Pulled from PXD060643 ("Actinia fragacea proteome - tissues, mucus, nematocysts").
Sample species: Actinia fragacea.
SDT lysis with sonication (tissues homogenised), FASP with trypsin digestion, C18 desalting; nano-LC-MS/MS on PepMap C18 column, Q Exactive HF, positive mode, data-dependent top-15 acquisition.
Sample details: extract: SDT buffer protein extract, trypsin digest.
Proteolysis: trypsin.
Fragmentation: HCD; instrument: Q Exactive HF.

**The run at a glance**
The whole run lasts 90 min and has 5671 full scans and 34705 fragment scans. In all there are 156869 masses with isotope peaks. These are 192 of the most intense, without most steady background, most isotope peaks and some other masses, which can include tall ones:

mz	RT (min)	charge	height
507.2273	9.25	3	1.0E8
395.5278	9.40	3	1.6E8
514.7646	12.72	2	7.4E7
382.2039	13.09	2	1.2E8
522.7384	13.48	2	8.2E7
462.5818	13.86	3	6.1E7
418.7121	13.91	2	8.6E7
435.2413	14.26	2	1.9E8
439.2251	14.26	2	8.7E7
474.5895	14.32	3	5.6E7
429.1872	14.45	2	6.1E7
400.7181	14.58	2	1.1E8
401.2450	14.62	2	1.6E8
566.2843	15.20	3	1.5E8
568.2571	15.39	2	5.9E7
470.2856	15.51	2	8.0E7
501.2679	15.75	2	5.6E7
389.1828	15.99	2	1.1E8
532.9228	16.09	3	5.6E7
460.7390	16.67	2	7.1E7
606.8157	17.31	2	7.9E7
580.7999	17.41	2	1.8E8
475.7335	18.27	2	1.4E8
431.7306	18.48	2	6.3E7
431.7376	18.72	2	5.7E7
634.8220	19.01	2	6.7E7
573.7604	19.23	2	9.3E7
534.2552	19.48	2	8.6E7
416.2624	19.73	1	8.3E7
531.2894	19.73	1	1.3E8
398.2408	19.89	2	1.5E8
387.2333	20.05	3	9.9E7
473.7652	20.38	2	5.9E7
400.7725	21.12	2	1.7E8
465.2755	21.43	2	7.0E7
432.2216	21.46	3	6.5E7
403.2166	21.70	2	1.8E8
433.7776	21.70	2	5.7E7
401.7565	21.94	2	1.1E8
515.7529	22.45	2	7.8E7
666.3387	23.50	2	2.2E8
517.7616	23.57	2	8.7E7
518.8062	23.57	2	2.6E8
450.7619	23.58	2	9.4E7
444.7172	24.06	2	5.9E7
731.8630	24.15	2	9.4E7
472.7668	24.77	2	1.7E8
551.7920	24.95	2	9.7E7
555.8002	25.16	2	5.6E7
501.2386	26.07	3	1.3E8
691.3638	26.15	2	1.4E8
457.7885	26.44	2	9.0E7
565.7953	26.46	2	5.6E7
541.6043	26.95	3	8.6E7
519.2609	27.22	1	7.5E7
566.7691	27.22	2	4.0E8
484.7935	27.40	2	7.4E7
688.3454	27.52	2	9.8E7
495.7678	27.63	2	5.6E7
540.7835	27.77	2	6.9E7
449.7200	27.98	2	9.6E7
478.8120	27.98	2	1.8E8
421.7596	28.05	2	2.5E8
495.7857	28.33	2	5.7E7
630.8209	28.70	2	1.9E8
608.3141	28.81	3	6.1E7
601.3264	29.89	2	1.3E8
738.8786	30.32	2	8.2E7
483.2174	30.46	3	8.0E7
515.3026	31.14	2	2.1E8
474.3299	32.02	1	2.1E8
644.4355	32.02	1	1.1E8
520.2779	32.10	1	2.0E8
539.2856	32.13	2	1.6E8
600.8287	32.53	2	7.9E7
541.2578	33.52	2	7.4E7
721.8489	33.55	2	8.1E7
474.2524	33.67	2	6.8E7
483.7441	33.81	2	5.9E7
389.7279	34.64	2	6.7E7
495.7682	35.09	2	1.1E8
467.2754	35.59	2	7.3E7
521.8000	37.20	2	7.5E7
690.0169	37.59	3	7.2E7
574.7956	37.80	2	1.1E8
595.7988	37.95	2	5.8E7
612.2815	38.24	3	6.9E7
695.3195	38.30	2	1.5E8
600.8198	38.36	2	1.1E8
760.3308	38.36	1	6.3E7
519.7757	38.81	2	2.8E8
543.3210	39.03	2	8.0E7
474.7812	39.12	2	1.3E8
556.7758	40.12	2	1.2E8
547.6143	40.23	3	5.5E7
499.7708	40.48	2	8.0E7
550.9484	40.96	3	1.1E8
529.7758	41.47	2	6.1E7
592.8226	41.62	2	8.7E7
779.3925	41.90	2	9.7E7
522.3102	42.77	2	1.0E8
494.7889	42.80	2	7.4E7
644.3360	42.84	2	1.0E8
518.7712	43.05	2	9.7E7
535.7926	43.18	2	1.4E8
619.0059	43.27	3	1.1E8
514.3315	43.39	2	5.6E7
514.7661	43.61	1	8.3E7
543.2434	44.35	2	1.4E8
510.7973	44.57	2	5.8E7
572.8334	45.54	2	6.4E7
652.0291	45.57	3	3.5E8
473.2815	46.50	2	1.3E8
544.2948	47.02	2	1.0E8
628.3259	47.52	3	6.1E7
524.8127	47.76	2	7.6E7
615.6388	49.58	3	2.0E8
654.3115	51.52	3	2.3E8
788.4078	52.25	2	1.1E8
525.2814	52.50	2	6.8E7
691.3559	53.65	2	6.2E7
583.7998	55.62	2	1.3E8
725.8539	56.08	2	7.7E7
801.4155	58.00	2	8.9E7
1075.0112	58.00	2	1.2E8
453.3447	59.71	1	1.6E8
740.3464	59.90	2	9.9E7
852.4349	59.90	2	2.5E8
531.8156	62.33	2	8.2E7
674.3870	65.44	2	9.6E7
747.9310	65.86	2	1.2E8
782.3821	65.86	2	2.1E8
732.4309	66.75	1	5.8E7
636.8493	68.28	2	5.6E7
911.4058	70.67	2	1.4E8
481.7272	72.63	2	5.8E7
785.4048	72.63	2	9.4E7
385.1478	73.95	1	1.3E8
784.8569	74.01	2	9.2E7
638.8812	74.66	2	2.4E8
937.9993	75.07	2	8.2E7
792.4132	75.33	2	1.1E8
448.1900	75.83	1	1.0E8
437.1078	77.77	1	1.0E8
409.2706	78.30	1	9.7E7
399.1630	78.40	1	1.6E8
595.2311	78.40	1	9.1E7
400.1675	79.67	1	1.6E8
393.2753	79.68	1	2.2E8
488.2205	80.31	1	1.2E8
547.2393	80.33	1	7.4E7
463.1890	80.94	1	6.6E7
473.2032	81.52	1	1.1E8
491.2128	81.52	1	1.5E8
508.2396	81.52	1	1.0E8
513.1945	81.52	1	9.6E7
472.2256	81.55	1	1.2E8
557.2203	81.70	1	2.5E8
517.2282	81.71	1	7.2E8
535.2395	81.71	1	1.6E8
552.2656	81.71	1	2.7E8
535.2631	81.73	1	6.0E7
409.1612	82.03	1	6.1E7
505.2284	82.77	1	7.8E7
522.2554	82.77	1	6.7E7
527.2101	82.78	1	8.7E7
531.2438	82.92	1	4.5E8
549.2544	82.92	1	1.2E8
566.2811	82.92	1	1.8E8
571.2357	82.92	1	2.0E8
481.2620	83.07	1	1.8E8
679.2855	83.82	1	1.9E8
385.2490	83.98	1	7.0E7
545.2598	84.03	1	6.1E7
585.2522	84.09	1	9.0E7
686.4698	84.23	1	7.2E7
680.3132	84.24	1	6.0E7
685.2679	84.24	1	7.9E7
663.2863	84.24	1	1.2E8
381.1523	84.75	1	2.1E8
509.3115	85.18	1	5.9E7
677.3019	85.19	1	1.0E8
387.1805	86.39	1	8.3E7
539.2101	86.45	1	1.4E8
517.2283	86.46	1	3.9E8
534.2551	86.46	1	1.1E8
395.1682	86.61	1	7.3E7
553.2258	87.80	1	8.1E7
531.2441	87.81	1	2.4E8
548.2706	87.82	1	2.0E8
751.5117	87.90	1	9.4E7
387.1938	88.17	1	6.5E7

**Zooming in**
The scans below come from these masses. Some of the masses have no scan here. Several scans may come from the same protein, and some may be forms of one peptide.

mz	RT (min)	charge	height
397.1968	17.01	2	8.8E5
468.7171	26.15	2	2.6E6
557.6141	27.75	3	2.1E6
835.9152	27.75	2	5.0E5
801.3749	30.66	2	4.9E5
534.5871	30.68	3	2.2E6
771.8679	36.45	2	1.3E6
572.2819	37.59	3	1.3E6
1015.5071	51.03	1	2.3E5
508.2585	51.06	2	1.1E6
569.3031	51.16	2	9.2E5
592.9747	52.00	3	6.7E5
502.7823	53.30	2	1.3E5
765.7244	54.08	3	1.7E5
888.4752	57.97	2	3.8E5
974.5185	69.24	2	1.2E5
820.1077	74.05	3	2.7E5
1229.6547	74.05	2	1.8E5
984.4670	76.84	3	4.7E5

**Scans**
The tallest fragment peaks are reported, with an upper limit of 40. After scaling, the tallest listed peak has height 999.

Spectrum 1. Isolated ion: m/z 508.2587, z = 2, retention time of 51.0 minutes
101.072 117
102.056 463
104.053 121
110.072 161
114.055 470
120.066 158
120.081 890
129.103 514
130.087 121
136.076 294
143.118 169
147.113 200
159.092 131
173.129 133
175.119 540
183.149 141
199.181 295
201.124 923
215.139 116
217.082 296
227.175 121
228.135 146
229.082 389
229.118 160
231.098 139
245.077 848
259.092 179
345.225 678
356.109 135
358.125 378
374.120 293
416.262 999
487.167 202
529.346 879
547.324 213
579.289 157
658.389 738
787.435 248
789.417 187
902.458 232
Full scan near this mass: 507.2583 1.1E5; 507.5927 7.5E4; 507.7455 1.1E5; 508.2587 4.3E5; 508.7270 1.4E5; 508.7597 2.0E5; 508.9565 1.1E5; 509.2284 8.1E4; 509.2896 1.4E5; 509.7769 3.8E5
Call: [Acetyl]-ADEELAGLR [99%]
Peak identities: imm. E = 102.056; b1 = 114.055; y1 = 175.119; internal DE-28 = 217.082; b2 = 229.082; internal EE-28 = 231.098; internal DE = 245.077; internal EE = 259.092; y3 = 345.225; internal DEE-18 = 356.109; b3 = 358.125; internal DEE = 374.120; y4 = 416.262; b4 = 487.167; y5 = 529.346; y6 = 658.389; y7 = 787.435; y8 = 902.458

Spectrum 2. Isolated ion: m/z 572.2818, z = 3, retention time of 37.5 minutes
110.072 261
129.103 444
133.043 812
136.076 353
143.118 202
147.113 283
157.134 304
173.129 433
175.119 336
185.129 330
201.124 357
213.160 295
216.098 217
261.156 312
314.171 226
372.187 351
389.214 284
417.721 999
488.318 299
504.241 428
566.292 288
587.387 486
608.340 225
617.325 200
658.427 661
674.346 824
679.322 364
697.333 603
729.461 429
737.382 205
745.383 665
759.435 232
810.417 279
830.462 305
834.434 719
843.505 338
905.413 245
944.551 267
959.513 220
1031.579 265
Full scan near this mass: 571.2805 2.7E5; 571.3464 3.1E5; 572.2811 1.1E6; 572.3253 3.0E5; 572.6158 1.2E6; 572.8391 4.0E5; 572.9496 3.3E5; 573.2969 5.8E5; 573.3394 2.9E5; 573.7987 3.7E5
Call: LIHDSMIC[Carbamidomethyl]AGLDQGGK [99%]
Peak identities: imm. H = 110.072; y1-18 = 129.103; imm. C(cam) = 133.043; y1 = 147.113; y3 = 261.156; y4-17 = 372.187; y4 = 389.214; y5 = 504.241; b5 = 566.292; y6 = 617.325; y7 = 674.346; b6-18 = 679.322; b6 = 697.333; y8 = 745.383; b7 = 810.417; y9 = 905.413

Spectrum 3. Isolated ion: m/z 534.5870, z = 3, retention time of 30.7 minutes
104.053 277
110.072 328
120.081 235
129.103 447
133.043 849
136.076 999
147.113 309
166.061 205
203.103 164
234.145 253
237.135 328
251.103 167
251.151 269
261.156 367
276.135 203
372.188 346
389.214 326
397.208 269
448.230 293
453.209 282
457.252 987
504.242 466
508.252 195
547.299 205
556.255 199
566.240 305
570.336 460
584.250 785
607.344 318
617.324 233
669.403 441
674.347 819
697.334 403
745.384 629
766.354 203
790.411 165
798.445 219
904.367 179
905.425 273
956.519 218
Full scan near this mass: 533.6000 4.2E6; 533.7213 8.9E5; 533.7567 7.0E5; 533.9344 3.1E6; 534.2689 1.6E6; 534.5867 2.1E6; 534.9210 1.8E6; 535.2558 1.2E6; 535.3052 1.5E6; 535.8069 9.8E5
Against scan 2, the neutral mass is about 113.08 Da lighter. Recurring here: scan 2's y1, y3, y4, y5, y6, y7 and y8. Moved by the same mass: that scan's b5 to 453.209 (b4 here), b6 to 584.250 (b5 here), b7 to 697.334 (b6 here).
Call: IHDSMIC[Carbamidomethyl]AGLDQGGK [99%]
Peak identities: imm. M = 104.053; imm. H = 110.072; y1-18 = 129.103; imm. C(cam) = 133.043; y1 = 147.113; b2 = 251.151; y3 = 261.156; y4-17 = 372.188; y4 = 389.214; b4 = 453.209; y5 = 504.242; a5 = 556.255; b5-18 = 566.240; b5 = 584.250; y6 = 617.324; y7 = 674.347; b6 = 697.334; y8 = 745.384

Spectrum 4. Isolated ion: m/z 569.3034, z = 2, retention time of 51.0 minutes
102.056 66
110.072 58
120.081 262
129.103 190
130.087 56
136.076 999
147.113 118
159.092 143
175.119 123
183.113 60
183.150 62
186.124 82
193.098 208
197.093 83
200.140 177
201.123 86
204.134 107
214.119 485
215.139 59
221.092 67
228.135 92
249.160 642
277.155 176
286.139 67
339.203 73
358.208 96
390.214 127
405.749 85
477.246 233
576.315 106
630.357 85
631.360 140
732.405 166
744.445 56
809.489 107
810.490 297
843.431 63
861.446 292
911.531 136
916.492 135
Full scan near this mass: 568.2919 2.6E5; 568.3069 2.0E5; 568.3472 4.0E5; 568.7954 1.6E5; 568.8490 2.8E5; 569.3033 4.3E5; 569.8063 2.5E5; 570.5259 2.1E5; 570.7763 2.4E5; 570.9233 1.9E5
Call: YLEGVVSWGK [99%]
Peak identities: imm. E = 102.056; y1-18 = 129.103; y1-17 = 130.087; imm. Y = 136.076; y1 = 147.113; imm. W = 159.092; y2-18 = 186.124; y2 = 204.134; a2 = 249.160; b2 = 277.155; internal EGV = 286.139; y3 = 390.214; y4 = 477.246; y5 = 576.315; y7 = 732.405; y8-18 = 843.431; y8 = 861.446

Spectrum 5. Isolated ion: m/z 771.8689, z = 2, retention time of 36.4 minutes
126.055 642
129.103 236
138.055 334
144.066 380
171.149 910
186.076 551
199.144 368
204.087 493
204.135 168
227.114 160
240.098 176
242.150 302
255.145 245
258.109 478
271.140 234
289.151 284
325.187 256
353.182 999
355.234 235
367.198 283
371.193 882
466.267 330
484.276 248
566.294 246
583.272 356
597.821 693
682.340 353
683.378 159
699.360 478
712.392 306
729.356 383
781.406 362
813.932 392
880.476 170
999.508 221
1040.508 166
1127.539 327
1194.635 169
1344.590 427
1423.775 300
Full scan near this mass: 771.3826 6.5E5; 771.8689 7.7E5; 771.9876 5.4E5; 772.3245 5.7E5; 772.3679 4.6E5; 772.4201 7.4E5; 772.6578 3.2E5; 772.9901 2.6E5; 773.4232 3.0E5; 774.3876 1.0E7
Call: VVGC[Carbamidomethyl]SC[Carbamidomethyl]VVVTDYGK [99%]
Peak identities: y1-18 = 129.103; a2 = 171.149; b2 = 199.144; y2 = 204.135; y3 = 367.198; y5 = 583.272; y6 = 682.340; y7 = 781.406; y8 = 880.476; y9 = 1040.508; y10 = 1127.539; y12 = 1344.590

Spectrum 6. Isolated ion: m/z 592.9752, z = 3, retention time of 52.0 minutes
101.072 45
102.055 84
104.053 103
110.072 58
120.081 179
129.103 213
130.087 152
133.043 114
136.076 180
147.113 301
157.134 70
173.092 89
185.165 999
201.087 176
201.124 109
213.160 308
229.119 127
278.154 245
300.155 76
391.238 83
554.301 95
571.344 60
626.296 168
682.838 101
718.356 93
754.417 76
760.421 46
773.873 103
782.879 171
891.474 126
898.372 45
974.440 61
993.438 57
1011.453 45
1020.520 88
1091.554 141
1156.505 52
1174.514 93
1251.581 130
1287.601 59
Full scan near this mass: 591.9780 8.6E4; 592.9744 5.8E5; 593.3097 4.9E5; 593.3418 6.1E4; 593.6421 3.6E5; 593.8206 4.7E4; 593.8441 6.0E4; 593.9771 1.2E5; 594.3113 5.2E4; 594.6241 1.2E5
Call: no reliable match

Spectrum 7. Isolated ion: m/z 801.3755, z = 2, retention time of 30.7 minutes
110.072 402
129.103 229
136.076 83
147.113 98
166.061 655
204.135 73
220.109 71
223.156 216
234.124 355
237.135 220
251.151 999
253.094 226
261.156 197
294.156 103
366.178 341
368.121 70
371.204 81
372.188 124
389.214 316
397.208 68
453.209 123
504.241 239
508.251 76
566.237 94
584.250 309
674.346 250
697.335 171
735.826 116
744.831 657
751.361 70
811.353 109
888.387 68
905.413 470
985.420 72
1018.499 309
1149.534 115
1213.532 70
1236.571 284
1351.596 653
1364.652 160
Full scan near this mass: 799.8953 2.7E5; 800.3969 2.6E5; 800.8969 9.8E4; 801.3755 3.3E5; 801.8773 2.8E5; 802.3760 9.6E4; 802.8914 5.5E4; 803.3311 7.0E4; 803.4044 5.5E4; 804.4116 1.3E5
Same neutral mass as scan 3, in a different charge state and at about the same time. Shared peaks include that scan's b4, b5, b6, y1, y3, y4, y5 and y7.
Call: IHDSMIC[Carbamidomethyl]AGLDQGGK [99%]
Peak identities: imm. H = 110.072; y1-18 = 129.103; y1 = 147.113; y2 = 204.135; a2 = 223.156; b2 = 251.151; internal HD = 253.094; y3 = 261.156; b3 = 366.178; y4-18 = 371.204; y4-17 = 372.188; y4 = 389.214; b4 = 453.209; y5 = 504.241; b5-18 = 566.237; b5 = 584.250; y7 = 674.346; b6 = 697.335; y14-18(2+) = 735.826; y14(2+) = 744.831; y9-17 = 888.387; y9 = 905.413; b9 = 985.420; y10 = 1018.499; y11 = 1149.534; b11 = 1213.532; y12 = 1236.571; y13 = 1351.596

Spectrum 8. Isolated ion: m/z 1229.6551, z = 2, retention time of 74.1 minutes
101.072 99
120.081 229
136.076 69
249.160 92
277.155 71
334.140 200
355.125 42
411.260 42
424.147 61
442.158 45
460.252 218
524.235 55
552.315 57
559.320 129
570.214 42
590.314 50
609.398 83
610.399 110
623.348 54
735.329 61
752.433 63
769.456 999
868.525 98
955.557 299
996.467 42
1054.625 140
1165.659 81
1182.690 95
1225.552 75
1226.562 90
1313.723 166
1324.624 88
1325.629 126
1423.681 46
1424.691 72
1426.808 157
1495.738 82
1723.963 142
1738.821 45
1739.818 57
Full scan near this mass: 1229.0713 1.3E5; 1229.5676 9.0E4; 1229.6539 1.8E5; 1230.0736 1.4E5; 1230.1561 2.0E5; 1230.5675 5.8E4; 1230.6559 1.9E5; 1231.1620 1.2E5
Call: LYQN[Deamidated]GASPTVLMQVSVPIVNQAK [90%] or LYQ[Deamidated]NGASPTVLMQVSVPIVNQAK [5%]
The site of the modification is ambiguous.
Peak identities, assuming the first: imm. Q = 101.072; imm. Y = 136.076; a2 = 249.160; b2 = 277.155; internal PTVL = 411.260; y4 = 460.252; internal PIVNQ = 552.315; y5 = 559.320; internal PIVNQA = 623.348; b7 = 735.329; y7-17 = 752.433; y7 = 769.456; y8 = 868.525; y9 = 955.557; y10 = 1054.625; y11-17 = 1165.659; y11 = 1182.690; y12 = 1313.723; y13 = 1426.808; y16 = 1723.963

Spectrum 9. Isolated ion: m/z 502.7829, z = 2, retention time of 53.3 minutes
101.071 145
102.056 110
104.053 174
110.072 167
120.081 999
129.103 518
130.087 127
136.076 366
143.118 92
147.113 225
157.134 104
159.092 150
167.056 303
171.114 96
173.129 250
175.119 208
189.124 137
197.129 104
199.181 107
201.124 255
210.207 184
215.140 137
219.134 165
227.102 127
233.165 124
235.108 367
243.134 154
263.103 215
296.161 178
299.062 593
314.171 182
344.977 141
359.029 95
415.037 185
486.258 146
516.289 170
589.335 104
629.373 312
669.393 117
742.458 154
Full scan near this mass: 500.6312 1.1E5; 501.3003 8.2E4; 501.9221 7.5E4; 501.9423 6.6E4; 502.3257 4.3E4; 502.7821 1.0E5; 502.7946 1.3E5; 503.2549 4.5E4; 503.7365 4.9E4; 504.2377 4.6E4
Call: DFILNVGAR [95%]
Peak identities: imm. F = 120.081; y1 = 175.119; a2 = 235.108; b2 = 263.103; y5 = 516.289; y6 = 629.373; y7 = 742.458

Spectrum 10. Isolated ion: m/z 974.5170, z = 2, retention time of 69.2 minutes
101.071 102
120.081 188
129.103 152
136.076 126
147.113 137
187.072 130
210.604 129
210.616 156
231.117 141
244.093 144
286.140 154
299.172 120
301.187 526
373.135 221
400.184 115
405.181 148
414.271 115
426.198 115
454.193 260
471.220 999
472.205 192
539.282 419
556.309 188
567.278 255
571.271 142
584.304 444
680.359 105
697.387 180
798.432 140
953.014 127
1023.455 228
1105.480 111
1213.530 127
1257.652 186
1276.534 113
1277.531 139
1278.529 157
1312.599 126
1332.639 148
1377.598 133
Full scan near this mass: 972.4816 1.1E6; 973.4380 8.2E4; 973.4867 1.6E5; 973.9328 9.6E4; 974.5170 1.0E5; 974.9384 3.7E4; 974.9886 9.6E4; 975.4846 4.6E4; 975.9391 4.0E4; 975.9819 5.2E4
Call: MVESILIQM[Oxidation]AQSGQLPGK selected as M+2 [35%] or KPESAALTSEGQKTKENK selected as M+2 [20%]
Peak identities, assuming the first: imm. Q = 101.071; y1-18 = 129.103; y1 = 147.113; b2 = 231.117; y3 = 301.187; y4 = 414.271

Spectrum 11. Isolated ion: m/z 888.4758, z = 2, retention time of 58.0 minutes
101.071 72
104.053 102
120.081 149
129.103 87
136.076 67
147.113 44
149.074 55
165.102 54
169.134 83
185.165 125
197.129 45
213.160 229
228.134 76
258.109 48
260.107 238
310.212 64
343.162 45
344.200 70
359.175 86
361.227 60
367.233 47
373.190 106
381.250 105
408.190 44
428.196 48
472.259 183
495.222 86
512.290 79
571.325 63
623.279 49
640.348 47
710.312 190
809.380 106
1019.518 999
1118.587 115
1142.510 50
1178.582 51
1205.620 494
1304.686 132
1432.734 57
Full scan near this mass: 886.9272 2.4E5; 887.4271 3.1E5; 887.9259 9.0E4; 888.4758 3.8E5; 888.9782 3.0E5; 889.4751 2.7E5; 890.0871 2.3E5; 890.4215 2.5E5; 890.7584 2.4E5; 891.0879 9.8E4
Call: VLMQVSVPIVSQSTC[Carbamidomethyl]K [99%]
Peak identities: imm. Q = 101.071; imm. M = 104.053; y1-18 = 129.103; y1 = 147.113; internal VP-28 = 169.134; a2 = 185.165; internal VP = 197.129; b2 = 213.160; internal QV = 228.134; internal MQ = 260.107; internal VPI = 310.212; b3 = 344.200; internal MQV = 359.175; internal LMQ = 373.190; y3 = 408.190; b4 = 472.259; y4 = 495.222; b5 = 571.325; y5 = 623.279; b6-18 = 640.348; y6 = 710.312; y7 = 809.380; y9 = 1019.518; y10 = 1118.587; y11 = 1205.620; y12 = 1304.686; y13 = 1432.734

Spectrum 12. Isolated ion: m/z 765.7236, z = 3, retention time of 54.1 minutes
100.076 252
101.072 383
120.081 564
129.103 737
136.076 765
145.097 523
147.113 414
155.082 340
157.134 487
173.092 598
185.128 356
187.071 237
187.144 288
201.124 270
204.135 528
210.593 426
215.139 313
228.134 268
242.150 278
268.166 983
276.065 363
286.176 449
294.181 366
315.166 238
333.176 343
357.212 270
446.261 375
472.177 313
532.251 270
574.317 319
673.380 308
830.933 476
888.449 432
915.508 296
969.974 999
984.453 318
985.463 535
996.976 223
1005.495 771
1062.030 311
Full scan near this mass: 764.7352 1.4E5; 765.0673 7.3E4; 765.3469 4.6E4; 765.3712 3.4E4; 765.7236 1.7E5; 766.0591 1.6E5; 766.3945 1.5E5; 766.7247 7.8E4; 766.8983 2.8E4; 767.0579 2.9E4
Call: ATLAYN[Deamidated]TNEC[Carbamidomethyl]KLELVQLEGK [90%] or ATLAYNTN[Deamidated]EC[Carbamidomethyl]KLELVQLEGK [5%]
The site of the modification is ambiguous.
Peak identities, assuming the first: imm. Q = 101.072; y1-18 = 129.103; imm. Y = 136.076; a2 = 145.097; y1 = 147.113; b2-18 = 155.082; internal LA-28 = 157.134; b2 = 173.092; internal LA = 185.128; internal EG = 187.071; internal TL-28 = 187.144; y2 = 204.135; internal TL = 215.139; internal VQ = 228.134; internal QL = 242.150; b3-18 = 268.166; b3 = 286.176; y3-18 = 315.166; y3 = 333.176; b4 = 357.212; y4 = 446.261; y5 = 574.317; y6 = 673.380; y14(2+) = 830.933; y15(2+) = 888.449; y8 = 915.508; y16(2+) = 969.974; y17-17(2+) = 996.976; y17(2+) = 1005.495; y18(2+) = 1062.030

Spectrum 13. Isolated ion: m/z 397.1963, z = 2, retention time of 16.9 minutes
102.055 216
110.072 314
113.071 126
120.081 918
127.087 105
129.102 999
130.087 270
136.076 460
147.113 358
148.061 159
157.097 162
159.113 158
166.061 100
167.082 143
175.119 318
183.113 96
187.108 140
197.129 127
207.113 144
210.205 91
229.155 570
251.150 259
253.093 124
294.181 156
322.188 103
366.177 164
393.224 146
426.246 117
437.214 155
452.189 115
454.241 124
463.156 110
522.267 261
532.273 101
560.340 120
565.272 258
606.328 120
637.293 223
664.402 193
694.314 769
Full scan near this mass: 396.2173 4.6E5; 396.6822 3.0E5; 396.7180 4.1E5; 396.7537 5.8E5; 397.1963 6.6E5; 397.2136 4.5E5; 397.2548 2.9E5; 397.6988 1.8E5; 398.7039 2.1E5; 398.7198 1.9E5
Call: VGDEAFR [99%]
Peak identities: imm. E = 102.055; imm. F = 120.081; a2 = 129.102; b2 = 157.097; y1 = 175.119; y2 = 322.188; y3 = 393.224; y4 = 522.267; y5 = 637.293; y6 = 694.314

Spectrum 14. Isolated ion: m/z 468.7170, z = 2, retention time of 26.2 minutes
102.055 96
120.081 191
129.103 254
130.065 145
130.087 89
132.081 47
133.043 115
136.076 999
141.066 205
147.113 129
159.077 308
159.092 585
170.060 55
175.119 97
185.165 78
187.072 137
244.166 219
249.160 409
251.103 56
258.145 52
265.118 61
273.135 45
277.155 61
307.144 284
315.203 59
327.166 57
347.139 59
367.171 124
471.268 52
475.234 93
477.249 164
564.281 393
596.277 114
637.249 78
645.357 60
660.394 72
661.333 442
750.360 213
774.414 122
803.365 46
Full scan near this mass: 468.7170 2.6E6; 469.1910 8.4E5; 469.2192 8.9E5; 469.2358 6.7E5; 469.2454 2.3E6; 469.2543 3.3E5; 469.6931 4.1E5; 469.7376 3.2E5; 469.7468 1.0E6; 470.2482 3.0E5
Call: GEWSGLC[Carbamidomethyl]K [99%]
Peak identities: imm. E = 102.055; y1-18 = 129.103; y1-17 = 130.087; imm. C(cam) = 133.043; y1 = 147.113; a2 = 159.077; imm. W = 159.092; b2 = 187.072; internal SGL = 258.145; y2 = 307.144; y6-17(2+) = 367.171; y4 = 477.249; y5 = 564.281; y6 = 750.360

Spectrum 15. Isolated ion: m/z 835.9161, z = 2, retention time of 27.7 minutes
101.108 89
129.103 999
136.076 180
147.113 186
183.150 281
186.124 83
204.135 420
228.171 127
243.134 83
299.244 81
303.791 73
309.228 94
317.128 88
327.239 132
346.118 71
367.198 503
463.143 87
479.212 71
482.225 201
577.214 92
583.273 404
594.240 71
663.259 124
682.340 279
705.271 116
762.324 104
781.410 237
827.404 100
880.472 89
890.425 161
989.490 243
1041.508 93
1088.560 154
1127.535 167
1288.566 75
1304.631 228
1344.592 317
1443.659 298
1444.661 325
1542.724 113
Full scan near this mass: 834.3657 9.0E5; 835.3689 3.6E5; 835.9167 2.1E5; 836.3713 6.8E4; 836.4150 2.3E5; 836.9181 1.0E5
Compared with scan 5, the neutral mass is about 128.09 Da heavier. The peaks in common include scan 5's y2, y3, y5, y6, y7, y8, y10 and y12. Shifted by that mass: that scan's b2 to 327.239 (b3 here).
Call: KVVGC[Carbamidomethyl]SC[Carbamidomethyl]VVVTDYGK [99%]
Peak identities: a1 = 101.108; y1-18 = 129.103; imm. Y = 136.076; y1 = 147.113; y2-18 = 186.124; y2 = 204.135; b2 = 228.171; a3 = 299.244; b3-18 = 309.228; internal VGC[Carbamidomethyl] = 317.128; b3 = 327.239; y3 = 367.198; internal VTDY = 479.212; y4 = 482.225; y5 = 583.273; y6 = 682.340; y7 = 781.410; p-17(2+) = 827.404; y8 = 880.472; b8 = 890.425; b9 = 989.490; b10 = 1088.560; y10 = 1127.535; b12 = 1304.631; y12 = 1344.592; y13 = 1443.659; y13 13C = 1444.661; y14 = 1542.724

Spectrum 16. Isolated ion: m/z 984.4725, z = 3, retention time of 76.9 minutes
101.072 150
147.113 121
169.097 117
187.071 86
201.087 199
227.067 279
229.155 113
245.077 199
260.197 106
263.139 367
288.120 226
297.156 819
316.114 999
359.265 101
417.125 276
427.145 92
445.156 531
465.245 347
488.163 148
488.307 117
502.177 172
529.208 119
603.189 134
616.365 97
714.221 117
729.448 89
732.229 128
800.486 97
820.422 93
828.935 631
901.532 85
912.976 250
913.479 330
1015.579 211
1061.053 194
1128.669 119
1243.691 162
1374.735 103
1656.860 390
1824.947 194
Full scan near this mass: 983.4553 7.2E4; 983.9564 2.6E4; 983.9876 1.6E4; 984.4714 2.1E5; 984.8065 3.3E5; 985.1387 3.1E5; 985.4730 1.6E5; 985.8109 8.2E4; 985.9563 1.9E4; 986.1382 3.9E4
Call: [Acetyl]-SDAEGDDVPAQPAPGGAMDINTALQEVLK [99%]
Peak identities: imm. Q = 101.072; y1 = 147.113; internal PA = 169.097; internal DA = 187.071; internal AE = 201.087; b2-18 = 227.067; b2 = 245.077; y2 = 260.197; a3 = 288.120; internal PAQ = 297.156; b3 = 316.114; y3 = 359.265; internal EGDD = 417.125; b4-18 = 427.145; b4 = 445.156; internal PAQPA = 465.245; y4 = 488.307; b5 = 502.177; internal PGGAMD = 529.208; y5 = 616.365; b7-18 = 714.221; y6 = 729.448; b7 = 732.229; y7 = 800.486; y16-17(2+) = 820.422; y16(2+) = 828.935; y8 = 901.532; y18(2+) = 912.976; y18(2+) 13C = 913.479; y9 = 1015.579; y21(2+) = 1061.053; y10 = 1128.669; y11 = 1243.691; y12 = 1374.735; y16 = 1656.860; y18 = 1824.947

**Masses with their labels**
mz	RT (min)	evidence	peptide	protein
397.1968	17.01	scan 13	VGDEAFR	Glyoxalase domain-containing protein 4-like (A0A6P8HPE6)
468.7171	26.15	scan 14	GEWSGLC[Carbamidomethyl]K	40S ribosomal protein S12 (A0A6P8HWH4)
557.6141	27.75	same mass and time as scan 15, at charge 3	KVVGC[Carbamidomethyl]SC[Carbamidomethyl]VVVTDYGK	40S ribosomal protein S12 (A0A6P8HWH4)
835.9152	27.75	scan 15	KVVGC[Carbamidomethyl]SC[Carbamidomethyl]VVVTDYGK	40S ribosomal protein S12 (A0A6P8HWH4)
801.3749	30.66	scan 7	IHDSMIC[Carbamidomethyl]AGLDQGGK	Uncharacterized protein LOC116301615 (A0A6P8IID2)
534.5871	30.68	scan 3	IHDSMIC[Carbamidomethyl]AGLDQGGK	Uncharacterized protein LOC116301615 (A0A6P8IID2)
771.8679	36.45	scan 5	VVGC[Carbamidomethyl]SC[Carbamidomethyl]VVVTDYGK	40S ribosomal protein S12 (A0A6P8HWH4)
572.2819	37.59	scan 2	LIHDSMIC[Carbamidomethyl]AGLDQGGK	Uncharacterized protein LOC116301615 (A0A6P8IID2)
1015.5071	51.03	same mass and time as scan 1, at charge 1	[Acetyl]-ADEELAGLR	Programmed cell death protein 5 (A0A6P8IWM2)
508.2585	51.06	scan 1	[Acetyl]-ADEELAGLR	Programmed cell death protein 5 (A0A6P8IWM2)
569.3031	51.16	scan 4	YLEGVVSWGK	Uncharacterized protein LOC116301615 (A0A6P8IID2)
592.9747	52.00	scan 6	no label	-
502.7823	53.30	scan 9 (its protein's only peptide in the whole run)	DFILNVGAR	Formimidoyltransferase-cyclodeaminase (A0A6P8H8H9) (rests on one peptide)
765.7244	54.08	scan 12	ATLAYN[Deamidated]TNEC[Carbamidomethyl]KLELVQLEGK (site uncertain)	Glyoxalase domain-containing protein 4-like (A0A6P8HPE6)
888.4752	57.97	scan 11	VLMQVSVPIVSQSTC[Carbamidomethyl]K	Uncharacterized protein LOC116301615 (A0A6P8IID2)
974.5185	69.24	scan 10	MVESILIQM[Oxidation]AQSGQLPGK selected as M+2 (only a guess)	Programmed cell death protein 5 (A0A6P8IWM2), if the peptide is right
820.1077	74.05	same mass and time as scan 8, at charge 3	LYQN[Deamidated]GASPTVLMQVSVPIVNQAK (site uncertain)	Uncharacterized protein LOC116301615 (A0A6P8IID2)
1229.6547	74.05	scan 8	LYQN[Deamidated]GASPTVLMQVSVPIVNQAK (site uncertain)	Uncharacterized protein LOC116301615 (A0A6P8IID2)
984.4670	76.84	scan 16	[Acetyl]-SDAEGDDVPAQPAPGGAMDINTALQEVLK	40S ribosomal protein S12 (A0A6P8HWH4)

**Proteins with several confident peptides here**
- Scans 2, 3, 4, 7, 8 and 11: 5 peptides of Uncharacterized protein LOC116301615 (LOC116301615, A0A6P8IID2, Actinia tenebrosa). These scans cover residues 953-962, 1230-1252, 1261-1276 and 1563-1578 of its 1655 residues.
- Scans 5, 14, 15 and 16: 4 peptides of 40S ribosomal protein S12 (LOC116295914, A0A6P8HWH4, Actinia tenebrosa). These scans cover residues 2-30, 93-100 and 109-123 of its 141 residues.
- Scans 12 and 13: 2 peptides of Glyoxalase domain-containing protein 4-like (LOC116293620, A0A6P8HPE6, Actinia tenebrosa). These scans cover residues 170-189 and 253-259 of its 293 residues.